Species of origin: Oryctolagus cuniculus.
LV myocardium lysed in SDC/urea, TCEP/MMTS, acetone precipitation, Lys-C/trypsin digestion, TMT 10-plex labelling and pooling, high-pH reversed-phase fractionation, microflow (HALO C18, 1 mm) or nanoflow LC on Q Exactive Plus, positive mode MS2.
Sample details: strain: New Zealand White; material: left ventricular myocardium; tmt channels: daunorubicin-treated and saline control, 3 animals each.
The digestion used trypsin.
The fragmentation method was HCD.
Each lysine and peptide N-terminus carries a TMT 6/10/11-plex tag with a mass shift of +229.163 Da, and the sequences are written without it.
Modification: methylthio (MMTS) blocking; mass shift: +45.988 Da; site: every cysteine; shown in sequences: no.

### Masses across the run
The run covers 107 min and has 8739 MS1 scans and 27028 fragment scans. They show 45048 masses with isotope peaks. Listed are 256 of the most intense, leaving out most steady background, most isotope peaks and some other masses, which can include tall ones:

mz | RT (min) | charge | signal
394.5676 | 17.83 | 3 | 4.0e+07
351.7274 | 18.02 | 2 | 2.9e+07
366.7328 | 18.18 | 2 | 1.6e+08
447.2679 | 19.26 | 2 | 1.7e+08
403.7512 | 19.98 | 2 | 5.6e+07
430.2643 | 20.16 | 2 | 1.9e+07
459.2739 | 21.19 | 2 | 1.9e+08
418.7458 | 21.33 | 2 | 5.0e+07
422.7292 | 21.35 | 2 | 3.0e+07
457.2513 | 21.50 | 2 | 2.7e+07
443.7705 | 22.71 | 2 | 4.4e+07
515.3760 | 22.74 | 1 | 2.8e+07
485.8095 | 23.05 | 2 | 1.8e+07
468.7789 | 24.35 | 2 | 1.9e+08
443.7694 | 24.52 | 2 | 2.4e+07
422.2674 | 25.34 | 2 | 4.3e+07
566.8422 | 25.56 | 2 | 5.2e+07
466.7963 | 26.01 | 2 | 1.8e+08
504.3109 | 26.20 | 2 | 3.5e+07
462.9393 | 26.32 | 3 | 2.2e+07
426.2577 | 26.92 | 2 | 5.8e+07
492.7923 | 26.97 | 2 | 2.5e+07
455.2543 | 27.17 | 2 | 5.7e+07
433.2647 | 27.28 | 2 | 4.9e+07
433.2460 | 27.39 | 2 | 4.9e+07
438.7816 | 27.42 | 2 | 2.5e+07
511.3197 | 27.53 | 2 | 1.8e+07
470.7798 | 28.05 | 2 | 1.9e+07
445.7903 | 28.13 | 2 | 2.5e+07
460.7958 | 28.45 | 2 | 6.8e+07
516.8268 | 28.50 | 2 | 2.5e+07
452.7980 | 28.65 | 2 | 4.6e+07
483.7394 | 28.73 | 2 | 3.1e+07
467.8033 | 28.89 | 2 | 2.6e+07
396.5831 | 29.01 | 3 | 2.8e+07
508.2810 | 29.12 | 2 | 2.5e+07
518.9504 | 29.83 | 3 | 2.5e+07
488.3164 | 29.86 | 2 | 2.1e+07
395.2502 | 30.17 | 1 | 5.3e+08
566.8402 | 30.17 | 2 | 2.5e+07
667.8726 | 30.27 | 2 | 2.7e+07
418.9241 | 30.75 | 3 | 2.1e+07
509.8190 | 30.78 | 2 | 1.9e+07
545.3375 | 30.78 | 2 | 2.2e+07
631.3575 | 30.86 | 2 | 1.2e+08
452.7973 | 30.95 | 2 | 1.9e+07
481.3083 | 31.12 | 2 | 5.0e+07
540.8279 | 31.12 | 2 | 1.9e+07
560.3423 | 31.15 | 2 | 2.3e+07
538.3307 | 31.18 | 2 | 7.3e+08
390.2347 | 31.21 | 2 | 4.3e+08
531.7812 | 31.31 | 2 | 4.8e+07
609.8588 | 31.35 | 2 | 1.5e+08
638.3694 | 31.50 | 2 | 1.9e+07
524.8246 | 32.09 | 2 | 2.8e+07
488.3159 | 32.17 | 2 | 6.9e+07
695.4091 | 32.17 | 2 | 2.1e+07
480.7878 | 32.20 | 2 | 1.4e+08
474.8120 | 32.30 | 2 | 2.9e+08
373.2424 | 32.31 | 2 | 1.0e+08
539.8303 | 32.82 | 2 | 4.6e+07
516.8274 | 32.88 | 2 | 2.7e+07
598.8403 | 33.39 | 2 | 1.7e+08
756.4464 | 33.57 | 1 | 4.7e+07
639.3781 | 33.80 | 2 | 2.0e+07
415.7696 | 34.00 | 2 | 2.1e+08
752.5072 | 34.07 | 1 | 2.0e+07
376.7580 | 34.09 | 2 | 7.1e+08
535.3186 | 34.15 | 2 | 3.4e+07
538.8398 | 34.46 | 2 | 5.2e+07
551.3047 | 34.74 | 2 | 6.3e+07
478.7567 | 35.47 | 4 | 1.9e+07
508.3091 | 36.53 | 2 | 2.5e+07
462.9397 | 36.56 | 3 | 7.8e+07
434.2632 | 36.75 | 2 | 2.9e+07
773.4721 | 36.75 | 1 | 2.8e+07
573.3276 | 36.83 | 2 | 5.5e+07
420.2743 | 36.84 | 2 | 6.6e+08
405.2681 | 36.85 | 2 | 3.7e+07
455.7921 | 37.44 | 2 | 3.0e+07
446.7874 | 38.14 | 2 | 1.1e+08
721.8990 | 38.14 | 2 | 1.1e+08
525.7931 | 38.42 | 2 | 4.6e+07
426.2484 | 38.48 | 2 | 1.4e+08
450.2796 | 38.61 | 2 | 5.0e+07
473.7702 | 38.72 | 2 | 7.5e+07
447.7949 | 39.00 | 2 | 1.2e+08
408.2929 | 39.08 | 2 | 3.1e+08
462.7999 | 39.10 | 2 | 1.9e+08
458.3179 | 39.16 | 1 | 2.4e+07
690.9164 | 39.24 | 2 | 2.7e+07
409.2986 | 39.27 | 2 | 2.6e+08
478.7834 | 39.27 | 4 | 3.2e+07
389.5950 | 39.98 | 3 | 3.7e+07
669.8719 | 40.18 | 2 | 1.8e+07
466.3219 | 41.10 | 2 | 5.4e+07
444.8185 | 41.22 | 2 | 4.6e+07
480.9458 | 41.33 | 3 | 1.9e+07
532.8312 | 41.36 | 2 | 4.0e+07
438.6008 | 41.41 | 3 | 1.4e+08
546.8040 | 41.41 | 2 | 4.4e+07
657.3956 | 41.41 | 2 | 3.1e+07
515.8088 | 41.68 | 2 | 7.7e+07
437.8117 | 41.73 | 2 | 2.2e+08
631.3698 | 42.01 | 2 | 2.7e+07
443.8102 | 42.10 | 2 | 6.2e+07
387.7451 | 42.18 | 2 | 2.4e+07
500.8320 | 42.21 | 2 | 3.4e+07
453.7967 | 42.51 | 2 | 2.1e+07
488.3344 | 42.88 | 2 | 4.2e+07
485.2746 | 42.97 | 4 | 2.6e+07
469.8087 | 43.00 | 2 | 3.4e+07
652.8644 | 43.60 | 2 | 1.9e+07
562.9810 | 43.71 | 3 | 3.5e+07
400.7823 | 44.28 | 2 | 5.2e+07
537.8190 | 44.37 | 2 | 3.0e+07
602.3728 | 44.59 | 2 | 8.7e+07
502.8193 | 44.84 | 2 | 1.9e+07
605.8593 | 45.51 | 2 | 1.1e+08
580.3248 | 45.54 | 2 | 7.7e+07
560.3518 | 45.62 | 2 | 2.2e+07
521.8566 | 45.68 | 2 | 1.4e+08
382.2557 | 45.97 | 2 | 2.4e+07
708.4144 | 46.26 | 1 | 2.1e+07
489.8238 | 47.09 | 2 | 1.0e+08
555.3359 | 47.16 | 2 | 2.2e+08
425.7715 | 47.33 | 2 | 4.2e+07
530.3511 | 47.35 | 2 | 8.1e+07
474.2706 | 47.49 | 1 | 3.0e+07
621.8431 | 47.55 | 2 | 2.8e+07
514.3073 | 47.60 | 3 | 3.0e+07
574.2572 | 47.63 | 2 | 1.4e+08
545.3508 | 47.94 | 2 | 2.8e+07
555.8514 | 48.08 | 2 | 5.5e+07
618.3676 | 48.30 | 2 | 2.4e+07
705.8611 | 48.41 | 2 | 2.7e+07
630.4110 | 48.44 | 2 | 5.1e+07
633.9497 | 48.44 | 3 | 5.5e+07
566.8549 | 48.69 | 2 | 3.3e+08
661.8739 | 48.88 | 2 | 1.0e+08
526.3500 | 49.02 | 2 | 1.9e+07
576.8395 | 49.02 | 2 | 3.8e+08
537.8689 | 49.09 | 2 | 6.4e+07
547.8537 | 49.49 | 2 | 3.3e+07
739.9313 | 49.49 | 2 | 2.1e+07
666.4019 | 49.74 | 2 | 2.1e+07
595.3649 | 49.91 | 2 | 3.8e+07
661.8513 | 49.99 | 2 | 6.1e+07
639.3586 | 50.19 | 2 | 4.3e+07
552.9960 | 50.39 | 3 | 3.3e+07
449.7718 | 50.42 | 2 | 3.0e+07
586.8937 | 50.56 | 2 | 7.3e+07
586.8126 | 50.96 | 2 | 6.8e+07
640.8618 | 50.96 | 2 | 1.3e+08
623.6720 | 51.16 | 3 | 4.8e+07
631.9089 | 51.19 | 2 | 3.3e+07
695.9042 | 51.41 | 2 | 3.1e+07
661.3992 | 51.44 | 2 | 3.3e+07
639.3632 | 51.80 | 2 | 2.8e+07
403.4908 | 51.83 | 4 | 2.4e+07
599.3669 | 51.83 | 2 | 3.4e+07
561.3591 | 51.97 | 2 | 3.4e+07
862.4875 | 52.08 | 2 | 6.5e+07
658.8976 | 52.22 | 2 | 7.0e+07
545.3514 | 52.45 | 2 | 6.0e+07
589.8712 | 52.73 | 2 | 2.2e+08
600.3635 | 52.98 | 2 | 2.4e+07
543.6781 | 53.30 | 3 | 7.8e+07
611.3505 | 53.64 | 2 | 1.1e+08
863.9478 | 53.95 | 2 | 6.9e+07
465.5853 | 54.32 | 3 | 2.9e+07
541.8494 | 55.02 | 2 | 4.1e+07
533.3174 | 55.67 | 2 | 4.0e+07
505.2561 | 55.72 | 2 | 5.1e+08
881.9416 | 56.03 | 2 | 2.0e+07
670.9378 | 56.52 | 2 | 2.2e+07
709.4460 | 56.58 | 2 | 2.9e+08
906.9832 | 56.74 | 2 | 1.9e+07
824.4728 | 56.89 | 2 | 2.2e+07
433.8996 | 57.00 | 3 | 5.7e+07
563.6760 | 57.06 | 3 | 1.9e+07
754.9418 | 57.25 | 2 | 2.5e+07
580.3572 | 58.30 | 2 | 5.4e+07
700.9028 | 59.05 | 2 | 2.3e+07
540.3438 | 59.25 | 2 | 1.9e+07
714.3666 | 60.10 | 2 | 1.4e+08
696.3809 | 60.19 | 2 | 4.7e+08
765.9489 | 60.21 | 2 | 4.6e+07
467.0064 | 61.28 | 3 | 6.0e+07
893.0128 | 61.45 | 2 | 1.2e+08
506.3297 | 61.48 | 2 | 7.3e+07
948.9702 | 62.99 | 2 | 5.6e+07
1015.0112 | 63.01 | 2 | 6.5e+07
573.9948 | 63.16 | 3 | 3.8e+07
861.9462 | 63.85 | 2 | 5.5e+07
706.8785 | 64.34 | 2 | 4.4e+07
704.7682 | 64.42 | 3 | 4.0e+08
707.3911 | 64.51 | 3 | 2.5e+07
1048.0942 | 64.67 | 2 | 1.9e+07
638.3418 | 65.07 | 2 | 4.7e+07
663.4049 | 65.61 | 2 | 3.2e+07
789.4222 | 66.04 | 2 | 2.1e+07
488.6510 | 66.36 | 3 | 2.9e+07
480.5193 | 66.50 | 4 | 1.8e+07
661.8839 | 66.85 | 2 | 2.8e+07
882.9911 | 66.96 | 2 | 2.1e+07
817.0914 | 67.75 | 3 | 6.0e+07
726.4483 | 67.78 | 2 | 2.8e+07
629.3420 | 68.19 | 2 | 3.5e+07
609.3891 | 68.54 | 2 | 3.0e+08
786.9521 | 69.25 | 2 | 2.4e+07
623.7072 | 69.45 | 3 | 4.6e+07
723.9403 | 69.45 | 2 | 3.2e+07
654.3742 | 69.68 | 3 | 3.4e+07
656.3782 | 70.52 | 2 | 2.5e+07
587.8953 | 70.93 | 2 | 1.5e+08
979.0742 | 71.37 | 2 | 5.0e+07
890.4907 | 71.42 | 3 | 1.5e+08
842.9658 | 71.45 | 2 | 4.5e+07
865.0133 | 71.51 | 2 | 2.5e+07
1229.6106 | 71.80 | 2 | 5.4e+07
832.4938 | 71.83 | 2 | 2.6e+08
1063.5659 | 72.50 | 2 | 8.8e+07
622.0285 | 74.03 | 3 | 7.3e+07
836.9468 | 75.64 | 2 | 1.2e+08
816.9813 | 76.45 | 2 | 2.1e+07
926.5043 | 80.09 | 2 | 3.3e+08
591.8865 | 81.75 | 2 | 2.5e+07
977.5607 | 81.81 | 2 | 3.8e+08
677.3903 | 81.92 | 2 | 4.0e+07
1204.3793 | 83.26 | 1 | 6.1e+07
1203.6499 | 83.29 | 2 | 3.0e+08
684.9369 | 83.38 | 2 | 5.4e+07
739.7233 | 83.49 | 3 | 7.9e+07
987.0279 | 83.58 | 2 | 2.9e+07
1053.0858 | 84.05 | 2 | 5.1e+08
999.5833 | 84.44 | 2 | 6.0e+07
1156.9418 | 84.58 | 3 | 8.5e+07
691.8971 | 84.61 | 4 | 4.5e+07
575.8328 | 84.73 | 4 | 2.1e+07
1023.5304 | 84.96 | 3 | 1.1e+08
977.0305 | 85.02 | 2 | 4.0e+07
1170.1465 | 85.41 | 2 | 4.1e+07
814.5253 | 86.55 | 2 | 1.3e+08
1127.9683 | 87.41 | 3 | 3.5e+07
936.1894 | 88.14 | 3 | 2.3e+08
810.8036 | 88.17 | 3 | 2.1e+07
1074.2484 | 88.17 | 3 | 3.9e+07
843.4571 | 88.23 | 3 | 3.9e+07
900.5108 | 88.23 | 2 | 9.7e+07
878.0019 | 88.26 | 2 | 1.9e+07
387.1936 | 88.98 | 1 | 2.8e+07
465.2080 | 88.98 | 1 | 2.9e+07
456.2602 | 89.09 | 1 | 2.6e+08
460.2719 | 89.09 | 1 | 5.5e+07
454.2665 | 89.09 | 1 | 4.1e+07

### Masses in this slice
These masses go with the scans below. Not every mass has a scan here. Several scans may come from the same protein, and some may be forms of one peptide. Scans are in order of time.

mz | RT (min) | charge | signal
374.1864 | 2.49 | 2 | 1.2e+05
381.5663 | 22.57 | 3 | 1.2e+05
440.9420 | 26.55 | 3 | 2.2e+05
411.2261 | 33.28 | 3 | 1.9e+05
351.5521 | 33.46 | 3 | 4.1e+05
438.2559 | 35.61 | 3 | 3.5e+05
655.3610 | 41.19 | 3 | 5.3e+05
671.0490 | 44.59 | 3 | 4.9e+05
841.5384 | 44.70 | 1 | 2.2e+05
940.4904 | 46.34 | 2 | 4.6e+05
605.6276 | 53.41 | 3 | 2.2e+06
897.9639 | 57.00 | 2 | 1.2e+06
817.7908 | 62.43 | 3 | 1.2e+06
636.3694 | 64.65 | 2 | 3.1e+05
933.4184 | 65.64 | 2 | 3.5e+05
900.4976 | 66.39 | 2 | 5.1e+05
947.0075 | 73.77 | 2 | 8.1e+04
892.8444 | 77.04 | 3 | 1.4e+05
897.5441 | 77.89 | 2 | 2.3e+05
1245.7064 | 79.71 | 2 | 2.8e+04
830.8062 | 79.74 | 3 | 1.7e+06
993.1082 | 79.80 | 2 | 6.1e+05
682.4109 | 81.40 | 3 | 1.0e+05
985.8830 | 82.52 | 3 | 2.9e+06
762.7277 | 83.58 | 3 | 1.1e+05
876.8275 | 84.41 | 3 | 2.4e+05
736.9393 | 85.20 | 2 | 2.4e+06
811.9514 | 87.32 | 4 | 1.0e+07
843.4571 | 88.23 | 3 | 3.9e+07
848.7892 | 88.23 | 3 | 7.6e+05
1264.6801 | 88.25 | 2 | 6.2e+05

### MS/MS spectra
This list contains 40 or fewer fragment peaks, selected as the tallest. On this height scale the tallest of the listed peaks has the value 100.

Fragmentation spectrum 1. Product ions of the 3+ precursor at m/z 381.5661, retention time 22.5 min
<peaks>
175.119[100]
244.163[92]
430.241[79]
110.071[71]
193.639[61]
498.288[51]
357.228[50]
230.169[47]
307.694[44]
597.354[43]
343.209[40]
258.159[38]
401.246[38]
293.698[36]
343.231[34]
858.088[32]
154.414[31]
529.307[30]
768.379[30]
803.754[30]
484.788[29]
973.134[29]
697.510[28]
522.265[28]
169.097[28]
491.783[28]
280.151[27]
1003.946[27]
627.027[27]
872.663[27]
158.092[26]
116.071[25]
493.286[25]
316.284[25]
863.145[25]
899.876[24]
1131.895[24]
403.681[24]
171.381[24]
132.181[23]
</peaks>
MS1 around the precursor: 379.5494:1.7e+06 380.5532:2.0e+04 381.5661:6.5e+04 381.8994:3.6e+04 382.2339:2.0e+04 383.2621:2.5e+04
Peak assignments: y1+ (175.119), y3+ (343.209), y4+ (430.241), y5+ (529.307), b1++ (193.639), b2++ (258.159), b3++ (307.694), b4++ (357.228), b7++ (484.788), y1-NH3+ (158.092), b2-NH3+ (498.288), b3-NH3+ (597.354), cleaved tag (230.169)
Rank 1: REVVSPAR
Posterior probability: 90%

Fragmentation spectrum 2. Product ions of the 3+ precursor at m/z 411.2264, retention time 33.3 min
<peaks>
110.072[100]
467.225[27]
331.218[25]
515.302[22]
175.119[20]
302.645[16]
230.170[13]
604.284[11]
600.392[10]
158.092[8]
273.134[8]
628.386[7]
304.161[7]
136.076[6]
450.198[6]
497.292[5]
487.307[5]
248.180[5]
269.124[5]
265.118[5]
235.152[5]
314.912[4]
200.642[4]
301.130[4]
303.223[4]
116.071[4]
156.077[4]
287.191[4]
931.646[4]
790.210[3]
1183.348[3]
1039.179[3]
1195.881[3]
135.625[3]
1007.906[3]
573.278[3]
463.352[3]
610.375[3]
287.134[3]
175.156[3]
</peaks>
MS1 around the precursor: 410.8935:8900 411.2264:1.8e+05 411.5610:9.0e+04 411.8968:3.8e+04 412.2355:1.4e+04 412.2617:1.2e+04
Peak assignments: y1+ (175.119), y2+ (304.161), y3+ (467.225), y4+ (604.284), y4++ (302.645), b1+ (331.218), b3+ (515.302), b4+ (628.386), y1-NH3+ (158.092), y2-NH3+ (287.134), y3-NH3+ (450.198), b3-H2O+ (497.292), b4-H2O+ (610.375), a1+ (303.223), a3+ (487.307), a4+ (600.392), int(HY-CO) (273.134), int(HY) (301.130), imm H (110.072), imm Y (136.076), cleaved tag (230.170)
Rank 1: TPSLHYER
Posterior probability: 95%

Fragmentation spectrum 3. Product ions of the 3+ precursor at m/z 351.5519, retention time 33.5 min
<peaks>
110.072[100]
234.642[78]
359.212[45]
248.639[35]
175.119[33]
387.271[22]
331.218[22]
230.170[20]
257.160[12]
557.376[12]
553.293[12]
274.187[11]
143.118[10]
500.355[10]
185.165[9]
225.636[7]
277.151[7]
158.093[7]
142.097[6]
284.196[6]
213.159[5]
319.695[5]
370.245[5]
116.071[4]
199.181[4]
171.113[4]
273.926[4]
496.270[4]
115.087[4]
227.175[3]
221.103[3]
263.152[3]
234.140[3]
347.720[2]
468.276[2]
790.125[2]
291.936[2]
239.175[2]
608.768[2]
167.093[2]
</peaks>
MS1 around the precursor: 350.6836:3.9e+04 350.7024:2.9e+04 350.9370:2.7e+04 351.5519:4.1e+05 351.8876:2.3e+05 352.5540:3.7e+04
Peak assignments: y1+ (175.119), y2+ (274.187), y3+ (387.271), y4+ (500.355), y5+ (557.376), y6++ (347.720), b1+ (359.212), b2+ (496.270), b2++ (248.639), b3+ (553.293), b3++ (277.151), y1-NH3+ (158.093), y2-NH3+ (257.160), y3-NH3+ (370.245), a1+ (331.218), a2+ (468.276), int(GL-CO) (143.118), int(GL) (171.113), int(LV-CO) (185.165), int(LL-CO) (199.181), int(LV) (213.159), int(LL) (227.175), int(GLL) (284.196), imm H (110.072), cleaved tag (230.170)
Rank 1: EHGLLVR
Posterior probability: 99%

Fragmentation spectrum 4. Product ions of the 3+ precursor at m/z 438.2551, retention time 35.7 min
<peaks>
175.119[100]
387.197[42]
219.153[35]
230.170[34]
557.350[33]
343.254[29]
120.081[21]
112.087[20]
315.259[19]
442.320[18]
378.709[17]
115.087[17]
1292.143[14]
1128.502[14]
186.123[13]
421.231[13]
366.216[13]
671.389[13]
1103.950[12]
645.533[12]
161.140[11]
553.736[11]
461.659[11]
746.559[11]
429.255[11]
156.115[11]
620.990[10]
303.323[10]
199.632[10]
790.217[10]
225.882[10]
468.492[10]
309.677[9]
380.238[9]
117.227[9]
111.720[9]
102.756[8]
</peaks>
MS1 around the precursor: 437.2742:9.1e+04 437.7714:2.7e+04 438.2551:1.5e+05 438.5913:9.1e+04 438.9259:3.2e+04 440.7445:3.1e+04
Peak assignments: y1+ (175.119), y3+ (387.197), y6++ (378.709), b1+ (343.254), b2+ (442.320), b3+ (557.350), b4+ (671.389), a1+ (315.259), imm R-NH3 (112.087), cleaved tag (230.170)
Rank 1: IVDNVRPDR
Posterior probability: 75%

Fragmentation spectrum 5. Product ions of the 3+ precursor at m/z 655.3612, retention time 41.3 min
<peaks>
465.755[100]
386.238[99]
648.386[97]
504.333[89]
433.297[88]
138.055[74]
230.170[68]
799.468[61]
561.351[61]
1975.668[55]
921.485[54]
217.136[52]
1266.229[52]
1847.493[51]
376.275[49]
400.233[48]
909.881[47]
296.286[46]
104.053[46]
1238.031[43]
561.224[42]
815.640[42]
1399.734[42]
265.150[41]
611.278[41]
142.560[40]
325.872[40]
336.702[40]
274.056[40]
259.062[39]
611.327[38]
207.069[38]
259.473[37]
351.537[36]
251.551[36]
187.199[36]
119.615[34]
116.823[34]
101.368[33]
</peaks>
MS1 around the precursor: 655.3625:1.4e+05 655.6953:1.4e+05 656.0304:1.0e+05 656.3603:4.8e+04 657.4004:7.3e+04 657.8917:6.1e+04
Peak assignments: y1+ (376.275), y2+ (433.297), y3+ (504.333), y4+ (561.351), y5+ (648.386), y8+ (921.485), b5+ (799.468), b5++ (400.233), b6++ (465.755), imm M (104.053), cleaved tag (230.170)
Rank 1: RDQAVMISGESGAGK
Posterior probability: 99%

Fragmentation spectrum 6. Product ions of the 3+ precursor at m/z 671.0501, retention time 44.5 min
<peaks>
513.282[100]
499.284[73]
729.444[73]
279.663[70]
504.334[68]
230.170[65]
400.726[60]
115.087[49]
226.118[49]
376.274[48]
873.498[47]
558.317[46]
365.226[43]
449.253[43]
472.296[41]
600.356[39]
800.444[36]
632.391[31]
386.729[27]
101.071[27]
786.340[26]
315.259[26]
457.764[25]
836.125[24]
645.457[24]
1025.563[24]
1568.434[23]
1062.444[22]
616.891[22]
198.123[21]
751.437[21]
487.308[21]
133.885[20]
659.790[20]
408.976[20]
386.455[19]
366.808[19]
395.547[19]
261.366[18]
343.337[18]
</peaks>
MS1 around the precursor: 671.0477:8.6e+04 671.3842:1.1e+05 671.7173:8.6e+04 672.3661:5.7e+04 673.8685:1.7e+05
Peak assignments: y1+ (376.274), y2+ (504.334), y3+ (632.391), y4+ (729.444), y4++ (365.226), y6+ (873.498), b3+ (558.317), b3++ (279.663), b5+ (800.444), b5++ (400.726), b6++ (449.253), b7+ (1025.563), b7++ (513.282), y2-NH3+ (487.308), int(PQ-CO) (198.123), int(PQ) (226.118), imm Q (101.071), cleaved tag (230.170)
Rank 1: RGDLEPQLGSPQQK
Posterior probability: 99%

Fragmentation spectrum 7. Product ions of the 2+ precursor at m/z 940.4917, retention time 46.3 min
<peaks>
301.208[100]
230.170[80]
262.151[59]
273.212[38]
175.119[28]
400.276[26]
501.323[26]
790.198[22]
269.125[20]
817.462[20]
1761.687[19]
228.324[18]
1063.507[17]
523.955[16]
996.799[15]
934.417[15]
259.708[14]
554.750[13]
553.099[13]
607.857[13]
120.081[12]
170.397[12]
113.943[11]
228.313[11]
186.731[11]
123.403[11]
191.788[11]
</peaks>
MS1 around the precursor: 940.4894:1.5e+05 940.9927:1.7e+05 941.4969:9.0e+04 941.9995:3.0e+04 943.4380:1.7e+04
Peak assignments: y1+ (175.119), y2+ (262.151), y10+ (1063.507), b1+ (301.208), b2+ (400.276), b3+ (501.323), b6+ (817.462), a1+ (273.212), int(PGN) (269.125), imm F (120.081), cleaved tag (230.170)
Rank 1: AVTQTSPGNVSFAESR
Posterior probability: 90%

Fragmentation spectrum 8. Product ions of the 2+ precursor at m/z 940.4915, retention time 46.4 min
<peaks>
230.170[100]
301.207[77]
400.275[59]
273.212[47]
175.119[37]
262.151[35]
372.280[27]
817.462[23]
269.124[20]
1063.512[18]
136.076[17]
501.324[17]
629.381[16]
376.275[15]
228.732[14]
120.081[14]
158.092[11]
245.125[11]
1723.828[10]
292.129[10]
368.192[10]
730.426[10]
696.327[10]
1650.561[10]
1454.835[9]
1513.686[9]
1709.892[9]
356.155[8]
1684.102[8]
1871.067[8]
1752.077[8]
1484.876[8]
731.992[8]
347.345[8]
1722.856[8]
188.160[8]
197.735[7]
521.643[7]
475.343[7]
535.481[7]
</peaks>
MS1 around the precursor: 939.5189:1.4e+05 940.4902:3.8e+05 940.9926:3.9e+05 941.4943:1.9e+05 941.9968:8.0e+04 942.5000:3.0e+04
Same precursor as scan 7 and at about the same time. The peaks in common include scan 7's b1+, b2+, b3+, b6+, y1+, y2+ and y10+.
Peak assignments: y1+ (175.119), y2+ (262.151), y6+ (696.327), y10+ (1063.512), b1+ (301.207), b2+ (400.275), b3+ (501.324), b4+ (629.381), b5+ (730.426), b6+ (817.462), y1-NH3+ (158.092), y2-NH3+ (245.125), a1+ (273.212), a2+ (372.280), int(PGN) (269.124), int(SPGN) (356.155), int(PGNV) (368.192), imm F (120.081), cleaved tag (230.170)
Rank 1: AVTQTSPGNVSFAESR
Posterior probability: 99%

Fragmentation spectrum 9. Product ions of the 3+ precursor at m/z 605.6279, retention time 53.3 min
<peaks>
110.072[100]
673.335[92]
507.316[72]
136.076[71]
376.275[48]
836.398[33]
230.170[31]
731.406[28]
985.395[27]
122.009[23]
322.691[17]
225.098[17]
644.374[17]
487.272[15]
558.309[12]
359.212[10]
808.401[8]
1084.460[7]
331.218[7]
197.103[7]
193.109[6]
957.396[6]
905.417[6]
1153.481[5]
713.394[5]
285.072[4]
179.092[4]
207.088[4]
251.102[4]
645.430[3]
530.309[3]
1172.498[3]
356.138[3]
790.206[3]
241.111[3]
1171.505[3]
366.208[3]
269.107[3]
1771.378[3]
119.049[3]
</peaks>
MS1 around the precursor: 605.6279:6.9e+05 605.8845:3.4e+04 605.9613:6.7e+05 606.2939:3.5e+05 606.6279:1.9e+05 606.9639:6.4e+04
Peak assignments: y1+ (376.275), y2+ (507.316), y3+ (644.374), y3++ (322.691), y4+ (731.406), y4++ (366.208), b1+ (359.212), b2+ (487.272), b3+ (558.309), b4+ (673.335), b5+ (836.398), b6+ (985.395), b7+ (1084.460), b8+ (1171.505), y4-H2O+ (713.394), b8-H2O+ (1153.481), a1+ (331.218), a3+ (530.309), a5+ (808.401), a6+ (957.396), int(SH-CO) (197.103), int(SH-H2O) (207.088), int(SH) (225.098), int(HM-CO) (241.111), int(HM) (269.107), int(SHM) (356.138), imm H (110.072), imm Y (136.076), cleaved tag (230.170), b8+ iso1 (1172.498)
Rank 1: EQADYCVSHMK
Posterior probability: 99%

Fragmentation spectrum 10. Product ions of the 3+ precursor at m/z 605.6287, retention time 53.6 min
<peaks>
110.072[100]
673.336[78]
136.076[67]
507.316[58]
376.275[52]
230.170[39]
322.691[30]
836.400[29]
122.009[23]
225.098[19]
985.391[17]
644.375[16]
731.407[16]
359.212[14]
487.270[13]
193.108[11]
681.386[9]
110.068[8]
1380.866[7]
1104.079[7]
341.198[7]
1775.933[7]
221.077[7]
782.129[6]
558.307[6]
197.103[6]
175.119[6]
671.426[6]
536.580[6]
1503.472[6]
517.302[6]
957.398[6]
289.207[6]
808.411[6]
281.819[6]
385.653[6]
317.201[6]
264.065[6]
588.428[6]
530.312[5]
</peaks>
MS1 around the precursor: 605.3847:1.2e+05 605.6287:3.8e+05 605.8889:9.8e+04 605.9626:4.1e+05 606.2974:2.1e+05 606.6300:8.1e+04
Same precursor as scan 9 and at about the same time. Shared peaks include scan 9's b4+, b5+, b6+, y1+, y2+, y3+, y3++ and y4+.
Peak assignments: y1+ (376.275), y2+ (507.316), y3+ (644.375), y3++ (322.691), y4+ (731.407), b1+ (359.212), b2+ (487.270), b3+ (558.307), b4+ (673.336), b5+ (836.400), b6+ (985.391), a3+ (530.312), a6+ (957.398), int(SH-CO) (197.103), int(SH) (225.098), imm H (110.072), imm Y (136.076), cleaved tag (230.170)
Rank 1: EQADYCVSHMK
Posterior probability: 99%

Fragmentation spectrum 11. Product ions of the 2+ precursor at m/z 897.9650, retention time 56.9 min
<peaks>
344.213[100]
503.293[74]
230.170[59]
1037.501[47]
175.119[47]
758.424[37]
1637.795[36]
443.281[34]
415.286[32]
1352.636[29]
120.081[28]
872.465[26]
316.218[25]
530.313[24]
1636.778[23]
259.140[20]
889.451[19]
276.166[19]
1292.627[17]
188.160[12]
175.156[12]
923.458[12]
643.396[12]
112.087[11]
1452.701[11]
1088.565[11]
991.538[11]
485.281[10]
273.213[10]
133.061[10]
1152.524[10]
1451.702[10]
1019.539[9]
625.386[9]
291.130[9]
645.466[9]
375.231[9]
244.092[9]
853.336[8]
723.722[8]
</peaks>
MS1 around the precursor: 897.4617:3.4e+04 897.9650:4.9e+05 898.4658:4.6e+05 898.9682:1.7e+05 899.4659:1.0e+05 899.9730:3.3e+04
Peak assignments: y1+ (175.119), y2+ (276.166), y3+ (375.231), y4+ (503.293), y8+ (923.458), y9+ (1037.501), y10+ (1152.524), y12+ (1352.636), y13+ (1451.702), b1+ (344.213), b2+ (443.281), b3+ (530.313), b4+ (643.396), b5+ (758.424), b6+ (872.465), b7+ (1019.539), b10+ (1292.627), y2-NH3+ (259.140), y4-H2O+ (485.281), b4-H2O+ (625.386), b8-H2O+ (1088.565), a1+ (316.218), a2+ (415.286), a7+ (991.538), precursor-NH3++ (889.451), int(DQ) (244.092), imm R-NH3 (112.087), imm F (120.081), cleaved tag (230.170), y13+ iso1 (1452.701)
Rank 1: NVSLN(+0.98)NFSADQVTR
Posterior probability: 99%

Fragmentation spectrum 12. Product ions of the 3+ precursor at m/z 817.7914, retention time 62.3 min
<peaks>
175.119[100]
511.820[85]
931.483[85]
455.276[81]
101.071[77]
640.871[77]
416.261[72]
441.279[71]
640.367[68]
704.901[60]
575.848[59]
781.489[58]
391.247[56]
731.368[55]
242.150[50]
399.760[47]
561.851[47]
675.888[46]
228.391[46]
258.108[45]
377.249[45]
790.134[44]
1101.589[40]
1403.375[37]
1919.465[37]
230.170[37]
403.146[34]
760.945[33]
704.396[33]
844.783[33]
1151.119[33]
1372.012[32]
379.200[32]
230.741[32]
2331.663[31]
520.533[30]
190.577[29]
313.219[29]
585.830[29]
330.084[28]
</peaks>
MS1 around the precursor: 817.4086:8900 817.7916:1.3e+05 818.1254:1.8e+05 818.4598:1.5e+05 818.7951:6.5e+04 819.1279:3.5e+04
Peak assignments: nothing assigned
Rank 1: unassigned

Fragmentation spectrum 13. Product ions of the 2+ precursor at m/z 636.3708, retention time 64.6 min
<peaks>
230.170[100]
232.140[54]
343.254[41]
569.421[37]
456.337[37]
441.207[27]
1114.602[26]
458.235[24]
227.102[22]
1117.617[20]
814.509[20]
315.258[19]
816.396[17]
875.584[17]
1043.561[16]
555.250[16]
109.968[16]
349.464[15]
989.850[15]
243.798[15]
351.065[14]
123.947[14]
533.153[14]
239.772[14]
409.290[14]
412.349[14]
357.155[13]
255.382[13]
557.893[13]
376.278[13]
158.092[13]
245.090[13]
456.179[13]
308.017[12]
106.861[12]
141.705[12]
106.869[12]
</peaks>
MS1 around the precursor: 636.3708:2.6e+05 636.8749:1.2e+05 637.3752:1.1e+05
Peak assignments: y2+ (232.140), y4+ (458.235), y7+ (816.396), b1+ (343.254), b2+ (456.337), b3+ (569.421), b5+ (814.509), y1-NH3+ (158.092), y4-NH3+ (441.207), y5-NH3+ (555.250), a1+ (315.258), cleaved tag (230.170)
Rank 1: LILMNPEGR
Posterior probability: 98%

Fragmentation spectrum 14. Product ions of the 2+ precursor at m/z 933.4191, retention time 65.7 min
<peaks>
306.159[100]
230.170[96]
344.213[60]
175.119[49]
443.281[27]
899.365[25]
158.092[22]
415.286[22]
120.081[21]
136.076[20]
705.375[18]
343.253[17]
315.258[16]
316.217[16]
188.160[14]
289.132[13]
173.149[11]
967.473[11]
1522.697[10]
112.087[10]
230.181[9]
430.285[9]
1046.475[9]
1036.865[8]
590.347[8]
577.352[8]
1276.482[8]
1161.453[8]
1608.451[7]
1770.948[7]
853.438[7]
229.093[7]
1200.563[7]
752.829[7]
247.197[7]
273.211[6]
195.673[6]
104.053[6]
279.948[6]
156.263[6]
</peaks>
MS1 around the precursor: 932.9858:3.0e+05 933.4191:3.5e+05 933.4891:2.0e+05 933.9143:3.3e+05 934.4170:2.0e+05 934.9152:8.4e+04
Peak assignments: y1+ (175.119), y2+ (306.159), y7+ (899.365), y9+ (1161.453), y10+ (1276.482), b1+ (344.213), b2+ (443.281), b3+ (590.347), b4+ (705.375), b6+ (967.473), y1-NH3+ (158.092), y2-NH3+ (289.132), a1+ (316.217), a2+ (415.286), int(NN) (229.093), imm M (104.053), imm R-NH3 (112.087), imm F (120.081), imm Y (136.076), cleaved tag (230.170)
Rank 1: NVFDFDSYNNDMR
Posterior probability: 99%

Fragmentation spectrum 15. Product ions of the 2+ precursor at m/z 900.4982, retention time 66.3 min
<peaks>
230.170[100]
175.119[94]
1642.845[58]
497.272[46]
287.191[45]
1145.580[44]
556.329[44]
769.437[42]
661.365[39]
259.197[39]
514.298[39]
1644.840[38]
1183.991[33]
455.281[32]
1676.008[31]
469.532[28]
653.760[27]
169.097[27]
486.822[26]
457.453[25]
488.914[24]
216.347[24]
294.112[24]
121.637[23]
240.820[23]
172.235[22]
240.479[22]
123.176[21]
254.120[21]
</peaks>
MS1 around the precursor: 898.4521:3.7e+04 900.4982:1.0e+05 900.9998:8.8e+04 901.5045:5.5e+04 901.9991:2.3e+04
Peak assignments: y1+ (175.119), y4+ (514.298), y5+ (661.365), y9+ (1145.580), b1+ (287.191), b3+ (455.281), b4+ (556.329), b6+ (769.437), y4-NH3+ (497.272), a1+ (259.197), int(PA) (169.097), cleaved tag (230.170)
Rank 1: GPATVNIQEFPIER
Posterior probability: 99%

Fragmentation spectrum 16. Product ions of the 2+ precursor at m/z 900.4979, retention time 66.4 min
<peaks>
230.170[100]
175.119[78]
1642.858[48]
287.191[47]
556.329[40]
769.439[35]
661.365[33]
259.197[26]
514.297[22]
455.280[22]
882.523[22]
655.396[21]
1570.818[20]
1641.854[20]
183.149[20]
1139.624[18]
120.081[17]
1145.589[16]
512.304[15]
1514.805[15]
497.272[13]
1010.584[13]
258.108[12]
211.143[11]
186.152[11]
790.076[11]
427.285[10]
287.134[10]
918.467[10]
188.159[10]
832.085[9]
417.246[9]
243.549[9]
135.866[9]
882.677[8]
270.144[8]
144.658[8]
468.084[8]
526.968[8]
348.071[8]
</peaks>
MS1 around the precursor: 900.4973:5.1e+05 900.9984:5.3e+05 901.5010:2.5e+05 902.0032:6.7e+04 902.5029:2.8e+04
Same precursor as scan 15 and at about the same time. The peaks in common include that scan's b1+, b3+, b4+, b6+, y1+, y4+, y5+ and y9+.
Peak assignments: y1+ (175.119), y3+ (417.246), y4+ (514.297), y5+ (661.365), y7+ (918.467), y9+ (1145.589), b1+ (287.191), b3+ (455.280), b4+ (556.329), b5+ (655.396), b6+ (769.439), b7+ (882.523), b8+ (1010.584), b9+ (1139.624), y2-NH3+ (287.134), y4-NH3+ (497.272), a1+ (259.197), a3+ (427.285), int(PI-CO) (183.149), int(PI) (211.143), int(QE) (258.108), int(PAT) (270.144), imm F (120.081), cleaved tag (230.170)
Rank 1: GPATVNIQEFPIER
Posterior probability: 99%

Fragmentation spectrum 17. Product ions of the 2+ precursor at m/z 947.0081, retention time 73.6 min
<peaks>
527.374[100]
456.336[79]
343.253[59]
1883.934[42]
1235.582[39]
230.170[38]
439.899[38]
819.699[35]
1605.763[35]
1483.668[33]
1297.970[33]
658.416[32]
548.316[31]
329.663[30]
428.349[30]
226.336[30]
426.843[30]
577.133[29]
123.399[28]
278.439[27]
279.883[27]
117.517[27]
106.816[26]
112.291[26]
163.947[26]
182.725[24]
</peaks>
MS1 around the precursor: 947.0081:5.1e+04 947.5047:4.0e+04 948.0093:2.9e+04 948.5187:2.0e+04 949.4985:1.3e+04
Peak assignments: y9+ (1235.582), b1+ (343.253), b2+ (456.336), b3+ (527.374), b4+ (658.416), a2+ (428.349), cleaved tag (230.170)
Rank 1: LLAMPPNETCTAK
Posterior probability: 90%

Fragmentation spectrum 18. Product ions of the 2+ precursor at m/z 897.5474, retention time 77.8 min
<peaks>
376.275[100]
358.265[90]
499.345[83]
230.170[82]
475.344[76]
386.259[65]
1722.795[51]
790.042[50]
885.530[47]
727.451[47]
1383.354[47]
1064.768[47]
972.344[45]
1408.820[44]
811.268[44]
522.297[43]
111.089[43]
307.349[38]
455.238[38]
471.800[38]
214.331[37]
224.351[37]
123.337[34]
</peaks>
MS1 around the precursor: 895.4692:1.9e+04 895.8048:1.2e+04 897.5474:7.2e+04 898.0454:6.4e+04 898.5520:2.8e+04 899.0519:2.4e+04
Peak assignments: y1+ (376.275), y2+ (475.344), y11+ (1408.820), b2+ (386.259), b3+ (499.345), b5+ (727.451), b7+ (885.530), a2+ (358.265), cleaved tag (230.170)
Rank 1: GVLVESAYSAIVK
Posterior probability: 99%

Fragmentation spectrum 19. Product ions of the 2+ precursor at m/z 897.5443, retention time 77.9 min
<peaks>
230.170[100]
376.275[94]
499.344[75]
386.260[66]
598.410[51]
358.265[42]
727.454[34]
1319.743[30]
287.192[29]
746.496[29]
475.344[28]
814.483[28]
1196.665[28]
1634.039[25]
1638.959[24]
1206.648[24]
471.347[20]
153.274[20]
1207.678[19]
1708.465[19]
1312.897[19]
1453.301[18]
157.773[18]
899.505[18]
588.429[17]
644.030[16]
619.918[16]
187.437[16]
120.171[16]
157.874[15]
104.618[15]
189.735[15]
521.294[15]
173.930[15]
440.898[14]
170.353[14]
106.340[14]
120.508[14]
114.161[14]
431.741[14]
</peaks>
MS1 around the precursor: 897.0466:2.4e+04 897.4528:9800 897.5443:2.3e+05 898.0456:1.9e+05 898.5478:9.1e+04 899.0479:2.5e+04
Same precursor as scan 18 and at about the same time. Recurring here: scan 18's b2+, b3+, b5+, y1+ and y2+.
Peak assignments: y1+ (376.275), y2+ (475.344), y3+ (588.429), y5+ (746.496), y9+ (1196.665), b1+ (287.192), b2+ (386.260), b3+ (499.344), b4+ (598.410), b5+ (727.454), b6+ (814.483), b10+ (1206.648), b11+ (1319.743), a2+ (358.265), a3+ (471.347), cleaved tag (230.170)
Rank 1: GVLVESAYSAIVK
Posterior probability: 99%

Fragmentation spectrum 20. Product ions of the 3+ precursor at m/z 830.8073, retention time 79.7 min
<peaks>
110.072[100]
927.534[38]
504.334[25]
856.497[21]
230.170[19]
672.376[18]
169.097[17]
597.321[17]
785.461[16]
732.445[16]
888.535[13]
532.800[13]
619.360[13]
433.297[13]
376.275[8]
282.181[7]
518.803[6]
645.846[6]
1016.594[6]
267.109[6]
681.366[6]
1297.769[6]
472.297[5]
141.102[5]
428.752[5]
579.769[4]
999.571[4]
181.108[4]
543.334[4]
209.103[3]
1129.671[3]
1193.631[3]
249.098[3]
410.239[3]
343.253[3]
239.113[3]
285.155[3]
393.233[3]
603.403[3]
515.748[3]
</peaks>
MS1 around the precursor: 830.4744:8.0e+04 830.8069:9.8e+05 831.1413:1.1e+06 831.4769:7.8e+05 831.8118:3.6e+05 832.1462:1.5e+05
Peak assignments: y1+ (376.275), y2+ (433.297), y3+ (504.334), y4+ (619.360), y5+ (732.445), y7+ (888.535), y8+ (1016.594), y9+ (1129.671), y11+ (1297.769), b1+ (343.253), b2+ (472.297), b3+ (543.334), b4+ (672.376), b5+ (785.461), b6+ (856.497), b7+ (927.534), b8++ (532.800), b9+ (1193.631), b9++ (597.321), b10++ (645.846), b11++ (681.366), y8-NH3+ (999.571), int(PA-CO) (141.102), int(PA) (169.097), int(AH-CO) (181.108), int(AH) (209.103), int(HE-CO) (239.113), int(HE-H2O) (249.098), int(HE) (267.109), int(PAI) (282.181), int(QGV) (285.155), int(PAIQ) (410.239), imm H (110.072), cleaved tag (230.170)
Rank 1: LEAELAAHEPAIQGVLDAGK
Posterior probability: 99%

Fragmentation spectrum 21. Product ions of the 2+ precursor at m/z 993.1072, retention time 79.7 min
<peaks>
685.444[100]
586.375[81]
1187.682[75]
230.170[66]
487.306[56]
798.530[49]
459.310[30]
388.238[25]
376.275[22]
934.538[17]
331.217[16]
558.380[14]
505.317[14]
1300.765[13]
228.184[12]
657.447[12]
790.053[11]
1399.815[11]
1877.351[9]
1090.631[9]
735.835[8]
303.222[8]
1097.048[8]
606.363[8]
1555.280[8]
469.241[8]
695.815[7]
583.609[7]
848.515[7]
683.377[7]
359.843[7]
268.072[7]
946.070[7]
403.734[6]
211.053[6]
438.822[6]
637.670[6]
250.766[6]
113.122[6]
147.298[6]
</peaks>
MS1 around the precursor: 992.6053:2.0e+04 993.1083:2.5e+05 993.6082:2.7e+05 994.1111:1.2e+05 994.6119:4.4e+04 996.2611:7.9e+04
Peak assignments: y1+ (376.275), y2+ (505.317), y3+ (606.363), y6+ (934.538), y8+ (1090.631), y9+ (1187.682), y10+ (1300.765), b1+ (331.217), b2+ (388.238), b3+ (487.306), b4+ (586.375), b5+ (685.444), b6+ (798.530), a1+ (303.222), a3+ (459.310), a4+ (558.380), a5+ (657.447), int(PGVSQ) (469.241), cleaved tag (230.170)
Rank 1: TGVVVIPGVSQLTEK
Posterior probability: 99%

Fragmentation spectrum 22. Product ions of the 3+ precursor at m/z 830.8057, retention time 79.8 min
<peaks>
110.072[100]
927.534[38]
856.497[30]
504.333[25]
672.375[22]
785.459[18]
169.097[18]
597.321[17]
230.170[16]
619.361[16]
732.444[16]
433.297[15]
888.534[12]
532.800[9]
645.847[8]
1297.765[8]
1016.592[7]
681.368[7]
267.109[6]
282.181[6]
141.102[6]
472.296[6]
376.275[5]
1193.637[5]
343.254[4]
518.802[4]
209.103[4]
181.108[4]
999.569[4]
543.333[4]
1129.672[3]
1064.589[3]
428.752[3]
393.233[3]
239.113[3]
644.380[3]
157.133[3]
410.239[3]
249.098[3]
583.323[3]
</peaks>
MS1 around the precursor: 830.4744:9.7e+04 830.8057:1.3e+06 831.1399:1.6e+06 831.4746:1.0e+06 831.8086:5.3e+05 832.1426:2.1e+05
The same precursor as scan 20 and at about the same time. The peaks in common include scan 20's y2+, y3+, y4+, y5+, y7+, y8+, y9+ and y11+.
Peak assignments: y1+ (376.275), y2+ (433.297), y3+ (504.333), y4+ (619.361), y5+ (732.444), y7+ (888.534), y8+ (1016.592), y9+ (1129.672), y11+ (1297.765), b1+ (343.254), b2+ (472.296), b3+ (543.333), b4+ (672.375), b5+ (785.459), b6+ (856.497), b7+ (927.534), b8+ (1064.589), b8++ (532.800), b9+ (1193.637), b9++ (597.321), b10++ (645.847), b11++ (681.368), y8-NH3+ (999.569), a4+ (644.380), int(PA-CO) (141.102), int(PA) (169.097), int(AH-CO) (181.108), int(AH) (209.103), int(HE-CO) (239.113), int(HE-H2O) (249.098), int(HE) (267.109), int(PAI) (282.181), int(PAIQ) (410.239), imm H (110.072), cleaved tag (230.170)
Rank 1: LEAELAAHEPAIQGVLDAGK
Posterior probability: 99%

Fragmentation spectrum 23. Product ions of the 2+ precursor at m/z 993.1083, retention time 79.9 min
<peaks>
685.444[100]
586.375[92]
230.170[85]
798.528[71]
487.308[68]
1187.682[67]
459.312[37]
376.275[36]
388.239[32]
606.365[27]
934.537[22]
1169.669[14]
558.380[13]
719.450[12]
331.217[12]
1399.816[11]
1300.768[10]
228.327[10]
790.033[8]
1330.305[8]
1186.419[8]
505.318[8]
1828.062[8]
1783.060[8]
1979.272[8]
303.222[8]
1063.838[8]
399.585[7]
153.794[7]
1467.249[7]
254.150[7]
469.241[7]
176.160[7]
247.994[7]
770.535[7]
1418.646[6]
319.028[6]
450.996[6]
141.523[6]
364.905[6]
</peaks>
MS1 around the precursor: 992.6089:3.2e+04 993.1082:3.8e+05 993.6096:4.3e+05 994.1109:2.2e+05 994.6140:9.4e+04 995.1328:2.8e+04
Same precursor as scan 21 and at about the same time. Recurring here: that scan's b5+, b6+, y1+, y2+, y3+, y6+, y9+ and y10+.
Peak assignments: y1+ (376.275), y2+ (505.318), y3+ (606.365), y4+ (719.450), y6+ (934.537), y9+ (1187.682), y10+ (1300.768), b1+ (331.217), b2+ (388.239), b3+ (487.308), b4+ (586.375), b5+ (685.444), b6+ (798.528), y9-H2O+ (1169.669), a1+ (303.222), a3+ (459.312), a4+ (558.380), a6+ (770.535), int(PGV) (254.150), int(PGVSQ) (469.241), cleaved tag (230.170)
Rank 1: TGVVVIPGVSQLTEK
Posterior probability: 99%

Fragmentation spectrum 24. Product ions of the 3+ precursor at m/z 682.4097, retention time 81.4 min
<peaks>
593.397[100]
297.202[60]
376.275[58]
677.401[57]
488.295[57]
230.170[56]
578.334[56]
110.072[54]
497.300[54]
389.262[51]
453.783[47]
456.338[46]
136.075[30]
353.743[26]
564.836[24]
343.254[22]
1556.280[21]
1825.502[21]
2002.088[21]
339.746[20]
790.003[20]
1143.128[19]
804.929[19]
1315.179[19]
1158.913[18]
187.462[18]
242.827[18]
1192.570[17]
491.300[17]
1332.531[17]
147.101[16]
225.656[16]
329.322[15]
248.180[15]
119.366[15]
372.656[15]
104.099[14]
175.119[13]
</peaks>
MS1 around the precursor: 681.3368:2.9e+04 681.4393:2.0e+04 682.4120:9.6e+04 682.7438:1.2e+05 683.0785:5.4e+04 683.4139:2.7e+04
Peak assignments: y1+ (376.275), y2+ (491.300), y3+ (578.334), y4+ (677.401), b1+ (343.254), b2+ (456.338), b3+ (593.397), b3++ (297.202), b4++ (353.743), b5++ (389.262), b6++ (453.783), b7++ (497.300), b7-H2O++ (488.295), imm H (110.072), imm Y (136.075), cleaved tag (230.170)
Rank 1: ILHIAESYLVVSDK
Posterior probability: 99%

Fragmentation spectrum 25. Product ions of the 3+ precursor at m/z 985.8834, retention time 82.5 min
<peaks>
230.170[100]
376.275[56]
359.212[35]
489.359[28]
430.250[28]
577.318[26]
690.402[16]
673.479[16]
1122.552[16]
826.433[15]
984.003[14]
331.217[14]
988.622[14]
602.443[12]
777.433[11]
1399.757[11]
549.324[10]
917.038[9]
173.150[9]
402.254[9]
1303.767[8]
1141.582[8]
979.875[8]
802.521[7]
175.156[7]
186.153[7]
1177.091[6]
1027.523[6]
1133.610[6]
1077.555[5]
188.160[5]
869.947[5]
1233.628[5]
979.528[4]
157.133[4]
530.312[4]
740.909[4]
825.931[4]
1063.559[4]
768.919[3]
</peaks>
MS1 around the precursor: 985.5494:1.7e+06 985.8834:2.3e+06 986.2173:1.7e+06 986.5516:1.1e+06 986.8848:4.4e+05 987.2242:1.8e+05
Peak assignments: y1+ (376.275), y2+ (489.359), y3+ (602.443), y4+ (673.479), y5+ (802.521), y7+ (988.622), y10+ (1303.767), y13++ (917.038), b1+ (359.212), b2+ (430.250), b3+ (577.318), b4+ (690.402), b5+ (777.433), b8+ (1122.552), b10++ (768.919), b11++ (826.433), b12++ (869.947), b14++ (984.003), b15++ (1027.523), b17++ (1141.582), b18++ (1177.091), b19++ (1233.628), a1+ (331.217), a2+ (402.254), a3+ (549.324), precursor-NH3+++ (979.875), int(DKG) (530.312), cleaved tag (230.170)
Rank 1: EAFLSTEDKGDSLDSVEALIK isolated at M+1
Posterior probability: 99%

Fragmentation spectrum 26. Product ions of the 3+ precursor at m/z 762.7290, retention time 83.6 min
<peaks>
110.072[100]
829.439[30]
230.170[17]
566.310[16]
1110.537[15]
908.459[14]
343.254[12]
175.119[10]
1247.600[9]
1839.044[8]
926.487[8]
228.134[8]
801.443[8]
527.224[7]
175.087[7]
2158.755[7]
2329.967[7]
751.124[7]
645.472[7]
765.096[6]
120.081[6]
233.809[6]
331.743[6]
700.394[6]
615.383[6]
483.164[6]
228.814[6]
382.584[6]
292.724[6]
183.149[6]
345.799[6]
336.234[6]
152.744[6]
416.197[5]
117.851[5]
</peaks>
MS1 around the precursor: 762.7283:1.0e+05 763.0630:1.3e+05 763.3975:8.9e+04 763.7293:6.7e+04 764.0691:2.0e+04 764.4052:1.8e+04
Peak assignments: y1+ (175.119), y4+ (566.310), y7+ (908.459), y8+ (1110.537), y9+ (1247.600), b1+ (343.254), b4+ (700.394), b5+ (829.439), b6+ (926.487), a3+ (615.383), a5+ (801.443), int(NL) (228.134), imm H (110.072), imm F (120.081), cleaved tag (230.170)
Rank 1: LNWGEPLHW(+15.99)NLDMFIR
Posterior probability: 95%

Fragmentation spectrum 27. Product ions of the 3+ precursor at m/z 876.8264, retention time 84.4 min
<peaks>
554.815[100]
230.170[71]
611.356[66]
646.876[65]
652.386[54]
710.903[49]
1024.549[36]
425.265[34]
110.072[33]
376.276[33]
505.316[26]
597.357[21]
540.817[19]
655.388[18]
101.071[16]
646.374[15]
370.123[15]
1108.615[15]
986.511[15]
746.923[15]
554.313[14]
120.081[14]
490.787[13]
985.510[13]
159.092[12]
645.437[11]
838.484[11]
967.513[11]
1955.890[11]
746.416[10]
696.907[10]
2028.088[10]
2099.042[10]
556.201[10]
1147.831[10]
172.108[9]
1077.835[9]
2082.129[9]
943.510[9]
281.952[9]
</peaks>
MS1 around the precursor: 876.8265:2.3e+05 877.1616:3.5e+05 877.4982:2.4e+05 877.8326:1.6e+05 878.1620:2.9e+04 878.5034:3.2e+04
Peak assignments: y1+ (376.276), y2+ (505.316), y3+ (652.386), y5+ (838.484), y7+ (1024.549), b3++ (425.265), b4++ (490.787), b5+ (1108.615), b5++ (554.815), b6++ (611.356), b7++ (646.876), b8++ (710.903), b9++ (746.416), imm Q (101.071), imm F (120.081), cleaved tag (230.170), b9++ iso1 (746.923)
Rank 1: KFDMQLAQALGESVFEK
Posterior probability: 99%

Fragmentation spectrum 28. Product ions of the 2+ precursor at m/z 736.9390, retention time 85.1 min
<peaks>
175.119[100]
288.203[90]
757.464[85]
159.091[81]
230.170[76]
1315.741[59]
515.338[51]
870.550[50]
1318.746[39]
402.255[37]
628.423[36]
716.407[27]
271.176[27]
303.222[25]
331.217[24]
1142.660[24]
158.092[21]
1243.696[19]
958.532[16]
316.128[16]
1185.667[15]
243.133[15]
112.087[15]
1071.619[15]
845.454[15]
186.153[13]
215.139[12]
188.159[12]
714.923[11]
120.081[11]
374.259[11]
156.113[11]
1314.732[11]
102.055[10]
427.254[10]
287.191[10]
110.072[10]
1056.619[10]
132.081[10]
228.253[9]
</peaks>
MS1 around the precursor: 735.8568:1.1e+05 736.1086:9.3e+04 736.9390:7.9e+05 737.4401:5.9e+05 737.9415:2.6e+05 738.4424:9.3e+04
Peak assignments: y1+ (175.119), y2+ (288.203), y5+ (716.407), y6+ (845.454), y7+ (958.532), y8+ (1071.619), y9+ (1142.660), b1+ (331.217), b2+ (402.255), b3+ (515.338), b4+ (628.423), b5+ (757.464), b6+ (870.550), b7+ (1056.619), b8+ (1185.667), y1-NH3+ (158.092), y2-NH3+ (271.176), a1+ (303.222), a2+ (374.259), int(LE-CO) (215.139), int(LE) (243.133), int(WE) (316.128), int(ALLE) (427.254), imm E (102.055), imm R-NH3 (112.087), imm W (159.091), cleaved tag (230.170)
Rank 1: TALLELWELR
Posterior probability: 99%

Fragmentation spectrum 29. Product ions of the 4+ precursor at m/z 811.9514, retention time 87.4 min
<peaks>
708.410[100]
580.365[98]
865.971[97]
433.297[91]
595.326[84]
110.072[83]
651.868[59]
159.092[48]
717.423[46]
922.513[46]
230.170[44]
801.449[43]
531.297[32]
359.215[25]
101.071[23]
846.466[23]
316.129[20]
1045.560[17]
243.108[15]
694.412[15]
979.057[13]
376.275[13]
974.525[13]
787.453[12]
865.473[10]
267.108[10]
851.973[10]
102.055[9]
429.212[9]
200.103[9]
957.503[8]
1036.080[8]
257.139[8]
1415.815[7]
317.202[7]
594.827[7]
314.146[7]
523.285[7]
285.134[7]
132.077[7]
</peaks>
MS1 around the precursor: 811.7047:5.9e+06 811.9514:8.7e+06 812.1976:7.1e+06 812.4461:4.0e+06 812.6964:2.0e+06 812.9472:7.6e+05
Peak assignments: y1+ (376.275), y2+ (433.297), y3+ (580.365), y4+ (717.423), y4++ (359.215), y5+ (846.466), y6+ (974.525), y7+ (1045.560), y7++ (523.285), b1+ (317.202), b3+ (531.297), b7++ (595.326), b8++ (651.868), b9+ (1415.815), b9++ (708.410), b10++ (801.449), b11++ (865.971), b12++ (922.513), b13++ (979.057), b14++ (1036.080), y6-NH3+ (957.503), int(QA) (200.103), int(NQ) (243.108), int(HF-CO) (257.139), int(EH) (267.108), int(HF) (285.134), int(NQA) (314.146), int(WE) (316.129), int(IWE) (429.212), imm Q (101.071), imm E (102.055), imm H (110.072), imm W (159.092), cleaved tag (230.170)
Rank 1: SVDGKEDLIWELLNQAQEHFGK isolated at M+1
Posterior probability: 98%

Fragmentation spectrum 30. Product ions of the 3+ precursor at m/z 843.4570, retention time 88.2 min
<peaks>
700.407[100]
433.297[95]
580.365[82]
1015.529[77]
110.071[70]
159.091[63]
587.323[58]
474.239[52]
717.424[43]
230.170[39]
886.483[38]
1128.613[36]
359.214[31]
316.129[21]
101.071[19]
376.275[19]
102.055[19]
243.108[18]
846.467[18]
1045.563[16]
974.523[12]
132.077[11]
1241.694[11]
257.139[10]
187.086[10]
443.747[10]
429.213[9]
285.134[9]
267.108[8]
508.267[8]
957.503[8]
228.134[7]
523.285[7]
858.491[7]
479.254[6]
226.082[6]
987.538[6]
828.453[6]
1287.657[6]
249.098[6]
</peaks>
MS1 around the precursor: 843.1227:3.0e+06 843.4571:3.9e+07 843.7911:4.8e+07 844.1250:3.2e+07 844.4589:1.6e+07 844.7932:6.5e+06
Peak assignments: y1+ (376.275), y2+ (433.297), y3+ (580.365), y4+ (717.424), y5+ (846.467), y6+ (974.523), y7+ (1045.563), y7++ (523.285), y9+ (1287.657), b1+ (359.214), b2+ (474.239), b3+ (587.323), b4+ (700.407), b5+ (886.483), b6+ (1015.529), b7+ (1128.613), b8+ (1241.694), y5-H2O+ (828.453), y6-NH3+ (957.503), y6-NH3++ (479.254), a5+ (858.491), a6+ (987.538), int(LN) (228.134), int(NQ) (243.108), int(EH-H2O) (249.098), int(HF-CO) (257.139), int(EH) (267.108), int(HF) (285.134), int(WE) (316.129), int(IWE) (429.213), imm Q (101.071), imm E (102.055), imm H (110.071), imm W (159.091), cleaved tag (230.170)
Rank 1: EDLIWELLNQAQEHFGK
Posterior probability: 99%

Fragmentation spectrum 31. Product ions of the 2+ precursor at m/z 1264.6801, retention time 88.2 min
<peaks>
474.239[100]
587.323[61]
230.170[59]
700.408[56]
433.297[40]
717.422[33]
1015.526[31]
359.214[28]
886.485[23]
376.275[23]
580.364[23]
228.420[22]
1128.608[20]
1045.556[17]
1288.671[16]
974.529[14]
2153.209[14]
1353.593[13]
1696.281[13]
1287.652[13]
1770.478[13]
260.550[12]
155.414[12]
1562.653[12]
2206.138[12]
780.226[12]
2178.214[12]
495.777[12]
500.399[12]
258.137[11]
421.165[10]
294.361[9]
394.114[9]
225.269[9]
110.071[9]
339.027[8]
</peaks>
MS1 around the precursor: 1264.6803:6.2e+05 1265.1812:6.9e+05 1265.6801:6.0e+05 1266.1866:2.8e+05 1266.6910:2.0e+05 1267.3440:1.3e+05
The same neutral mass as scan 30, at another charge and at about the same time. Recurring here: scan 30's b7+, y1+, y2+, y3+, y4+, y6+, y7+ and y9+.
Peak assignments: y1+ (376.275), y2+ (433.297), y3+ (580.364), y4+ (717.422), y6+ (974.529), y7+ (1045.556), y9+ (1287.652), b1+ (359.214), b2+ (474.239), b3+ (587.323), b4+ (700.408), b5+ (886.485), b6+ (1015.526), b7+ (1128.608), imm H (110.071), cleaved tag (230.170)
Rank 1: EDLIWELLNQAQEHFGK
Posterior probability: 99%

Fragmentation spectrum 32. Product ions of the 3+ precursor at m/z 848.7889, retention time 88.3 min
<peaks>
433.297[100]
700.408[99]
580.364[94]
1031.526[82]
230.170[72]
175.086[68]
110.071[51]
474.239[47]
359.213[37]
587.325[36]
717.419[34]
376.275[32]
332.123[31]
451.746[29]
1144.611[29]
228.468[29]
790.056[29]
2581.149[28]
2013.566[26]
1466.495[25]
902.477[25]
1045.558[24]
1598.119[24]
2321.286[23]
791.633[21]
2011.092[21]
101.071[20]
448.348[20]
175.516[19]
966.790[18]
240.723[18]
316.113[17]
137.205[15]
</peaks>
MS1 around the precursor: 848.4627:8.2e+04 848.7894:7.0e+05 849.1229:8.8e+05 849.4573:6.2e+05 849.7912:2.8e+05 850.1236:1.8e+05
Relative to scan 30, the neutral mass is about 16.00 Da heavier. Recurring here: scan 30's b2+, b3+, b4+, y1+, y2+, y3+, y4+ and y7+. Moved by the same mass: scan 30's b5+ to 902.477, b6+ to 1031.526, b7+ to 1144.611.
Peak assignments: y1+ (376.275), y2+ (433.297), y3+ (580.364), y4+ (717.419), y7+ (1045.558), b1+ (359.213), b2+ (474.239), b3+ (587.325), b4+ (700.408), b5+ (902.477), b6+ (1031.526), b7+ (1144.611), int(W(+15.99)E) (332.123), imm Q (101.071), imm H (110.071), cleaved tag (230.170)
Rank 1: EDLIW(+15.99)ELLNQAQEHFGK
Posterior probability: 75%

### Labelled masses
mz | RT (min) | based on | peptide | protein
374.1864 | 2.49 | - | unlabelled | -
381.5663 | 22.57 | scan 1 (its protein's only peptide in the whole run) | REVVSPAR | OXNAD1 (rests on one peptide)
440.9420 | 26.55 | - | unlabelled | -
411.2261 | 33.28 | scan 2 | TPSLHYER | MYO18B
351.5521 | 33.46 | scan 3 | EHGLLVR | HBS1L
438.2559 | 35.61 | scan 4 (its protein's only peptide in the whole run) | IVDNVRPDR (uncertain) | DDX46, if the peptide is right (rests on one peptide)
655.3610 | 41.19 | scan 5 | RDQAVMISGESGAGK | MYO1C
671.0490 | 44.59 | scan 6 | RGDLEPQLGSPQQK | VWA8
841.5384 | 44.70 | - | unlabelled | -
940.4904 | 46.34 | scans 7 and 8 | AVTQTSPGNVSFAESR | TBCD
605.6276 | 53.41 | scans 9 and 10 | EQADYCVSHMK | SPTAN1
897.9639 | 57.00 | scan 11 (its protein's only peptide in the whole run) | NVSLN(+0.98)NFSADQVTR | NDUFA2 (rests on one peptide)
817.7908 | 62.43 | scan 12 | unlabelled | -
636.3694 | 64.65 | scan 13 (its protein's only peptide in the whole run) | LILMNPEGR | PTPRM (rests on one peptide)
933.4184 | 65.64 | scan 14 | NVFDFDSYNNDMR | VWA8
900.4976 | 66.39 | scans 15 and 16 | GPATVNIQEFPIER | VWA8
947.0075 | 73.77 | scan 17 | LLAMPPNETCTAK | HBS1L
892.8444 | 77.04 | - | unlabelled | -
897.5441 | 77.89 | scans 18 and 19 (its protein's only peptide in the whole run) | GVLVESAYSAIVK | PPP2R5A (rests on one peptide)
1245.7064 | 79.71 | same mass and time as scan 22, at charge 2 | LEAELAAHEPAIQGVLDAGK | SPTAN1
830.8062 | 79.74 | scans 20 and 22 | LEAELAAHEPAIQGVLDAGK | SPTAN1
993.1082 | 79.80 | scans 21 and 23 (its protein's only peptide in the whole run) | TGVVVIPGVSQLTEK | ACSM5 (rests on one peptide)
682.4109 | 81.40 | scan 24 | ILHIAESYLVVSDK | TBCD
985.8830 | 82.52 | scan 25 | EAFLSTEDKGDSLDSVEALIK isolated at M+1 | SPTAN1
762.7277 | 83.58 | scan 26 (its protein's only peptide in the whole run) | LNWGEPLHW(+15.99)NLDMFIR | NDUFB8 (rests on one peptide)
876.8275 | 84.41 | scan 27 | KFDMQLAQALGESVFEK | MYO18B
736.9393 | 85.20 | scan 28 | TALLELWELR | SPTAN1
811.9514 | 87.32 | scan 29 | SVDGKEDLIWELLNQAQEHFGK isolated at M+1 | TF
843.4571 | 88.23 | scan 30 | EDLIWELLNQAQEHFGK | TF
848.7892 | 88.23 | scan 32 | EDLIW(+15.99)ELLNQAQEHFGK (uncertain) | TF, if the peptide is right
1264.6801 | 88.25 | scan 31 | EDLIWELLNQAQEHFGK | TF

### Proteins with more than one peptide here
- Scans 2 and 27: 2 peptides of Myosin XVIIIB (MYO18B, G1SRL9). These scans cover residues 1542-1558 and 2363-2370 of its 2502 residues.
- Scans 3 and 17: 2 peptides of HBS1-like protein (HBS1L, U3KNX5). These scans cover residues 388-394 and 520-532 of its 617 residues.
- Scans 6, 14, 15 and 16: 3 peptides of von Willebrand factor A domain-containing protein 8 (VWA8, G1T8E0). These scans cover residues 905-917, 980-993 and 1603-1616 of its 1810 residues.
- Scans 7, 8 and 24: 2 peptides of Tubulin-specific chaperone D (TBCD, G1SH86). These scans cover residues 189-202 and 800-815 of its 1193 residues.
- Scans 9, 10, 20, 22, 25 and 28: 4 peptides of Spectrin alpha chain, non-erythrocytic 1 (SPTAN1, G1T346). These scans cover residues 493-502, 1508-1528, 1857-1876 and 2505-2515 of its 2541 residues.
- Scans 29, 30 and 31: 2 peptides of Serotransferrin (TF, P19134). These scans cover residues 274-295 of its 695 residues. Scan 32 may belong here too.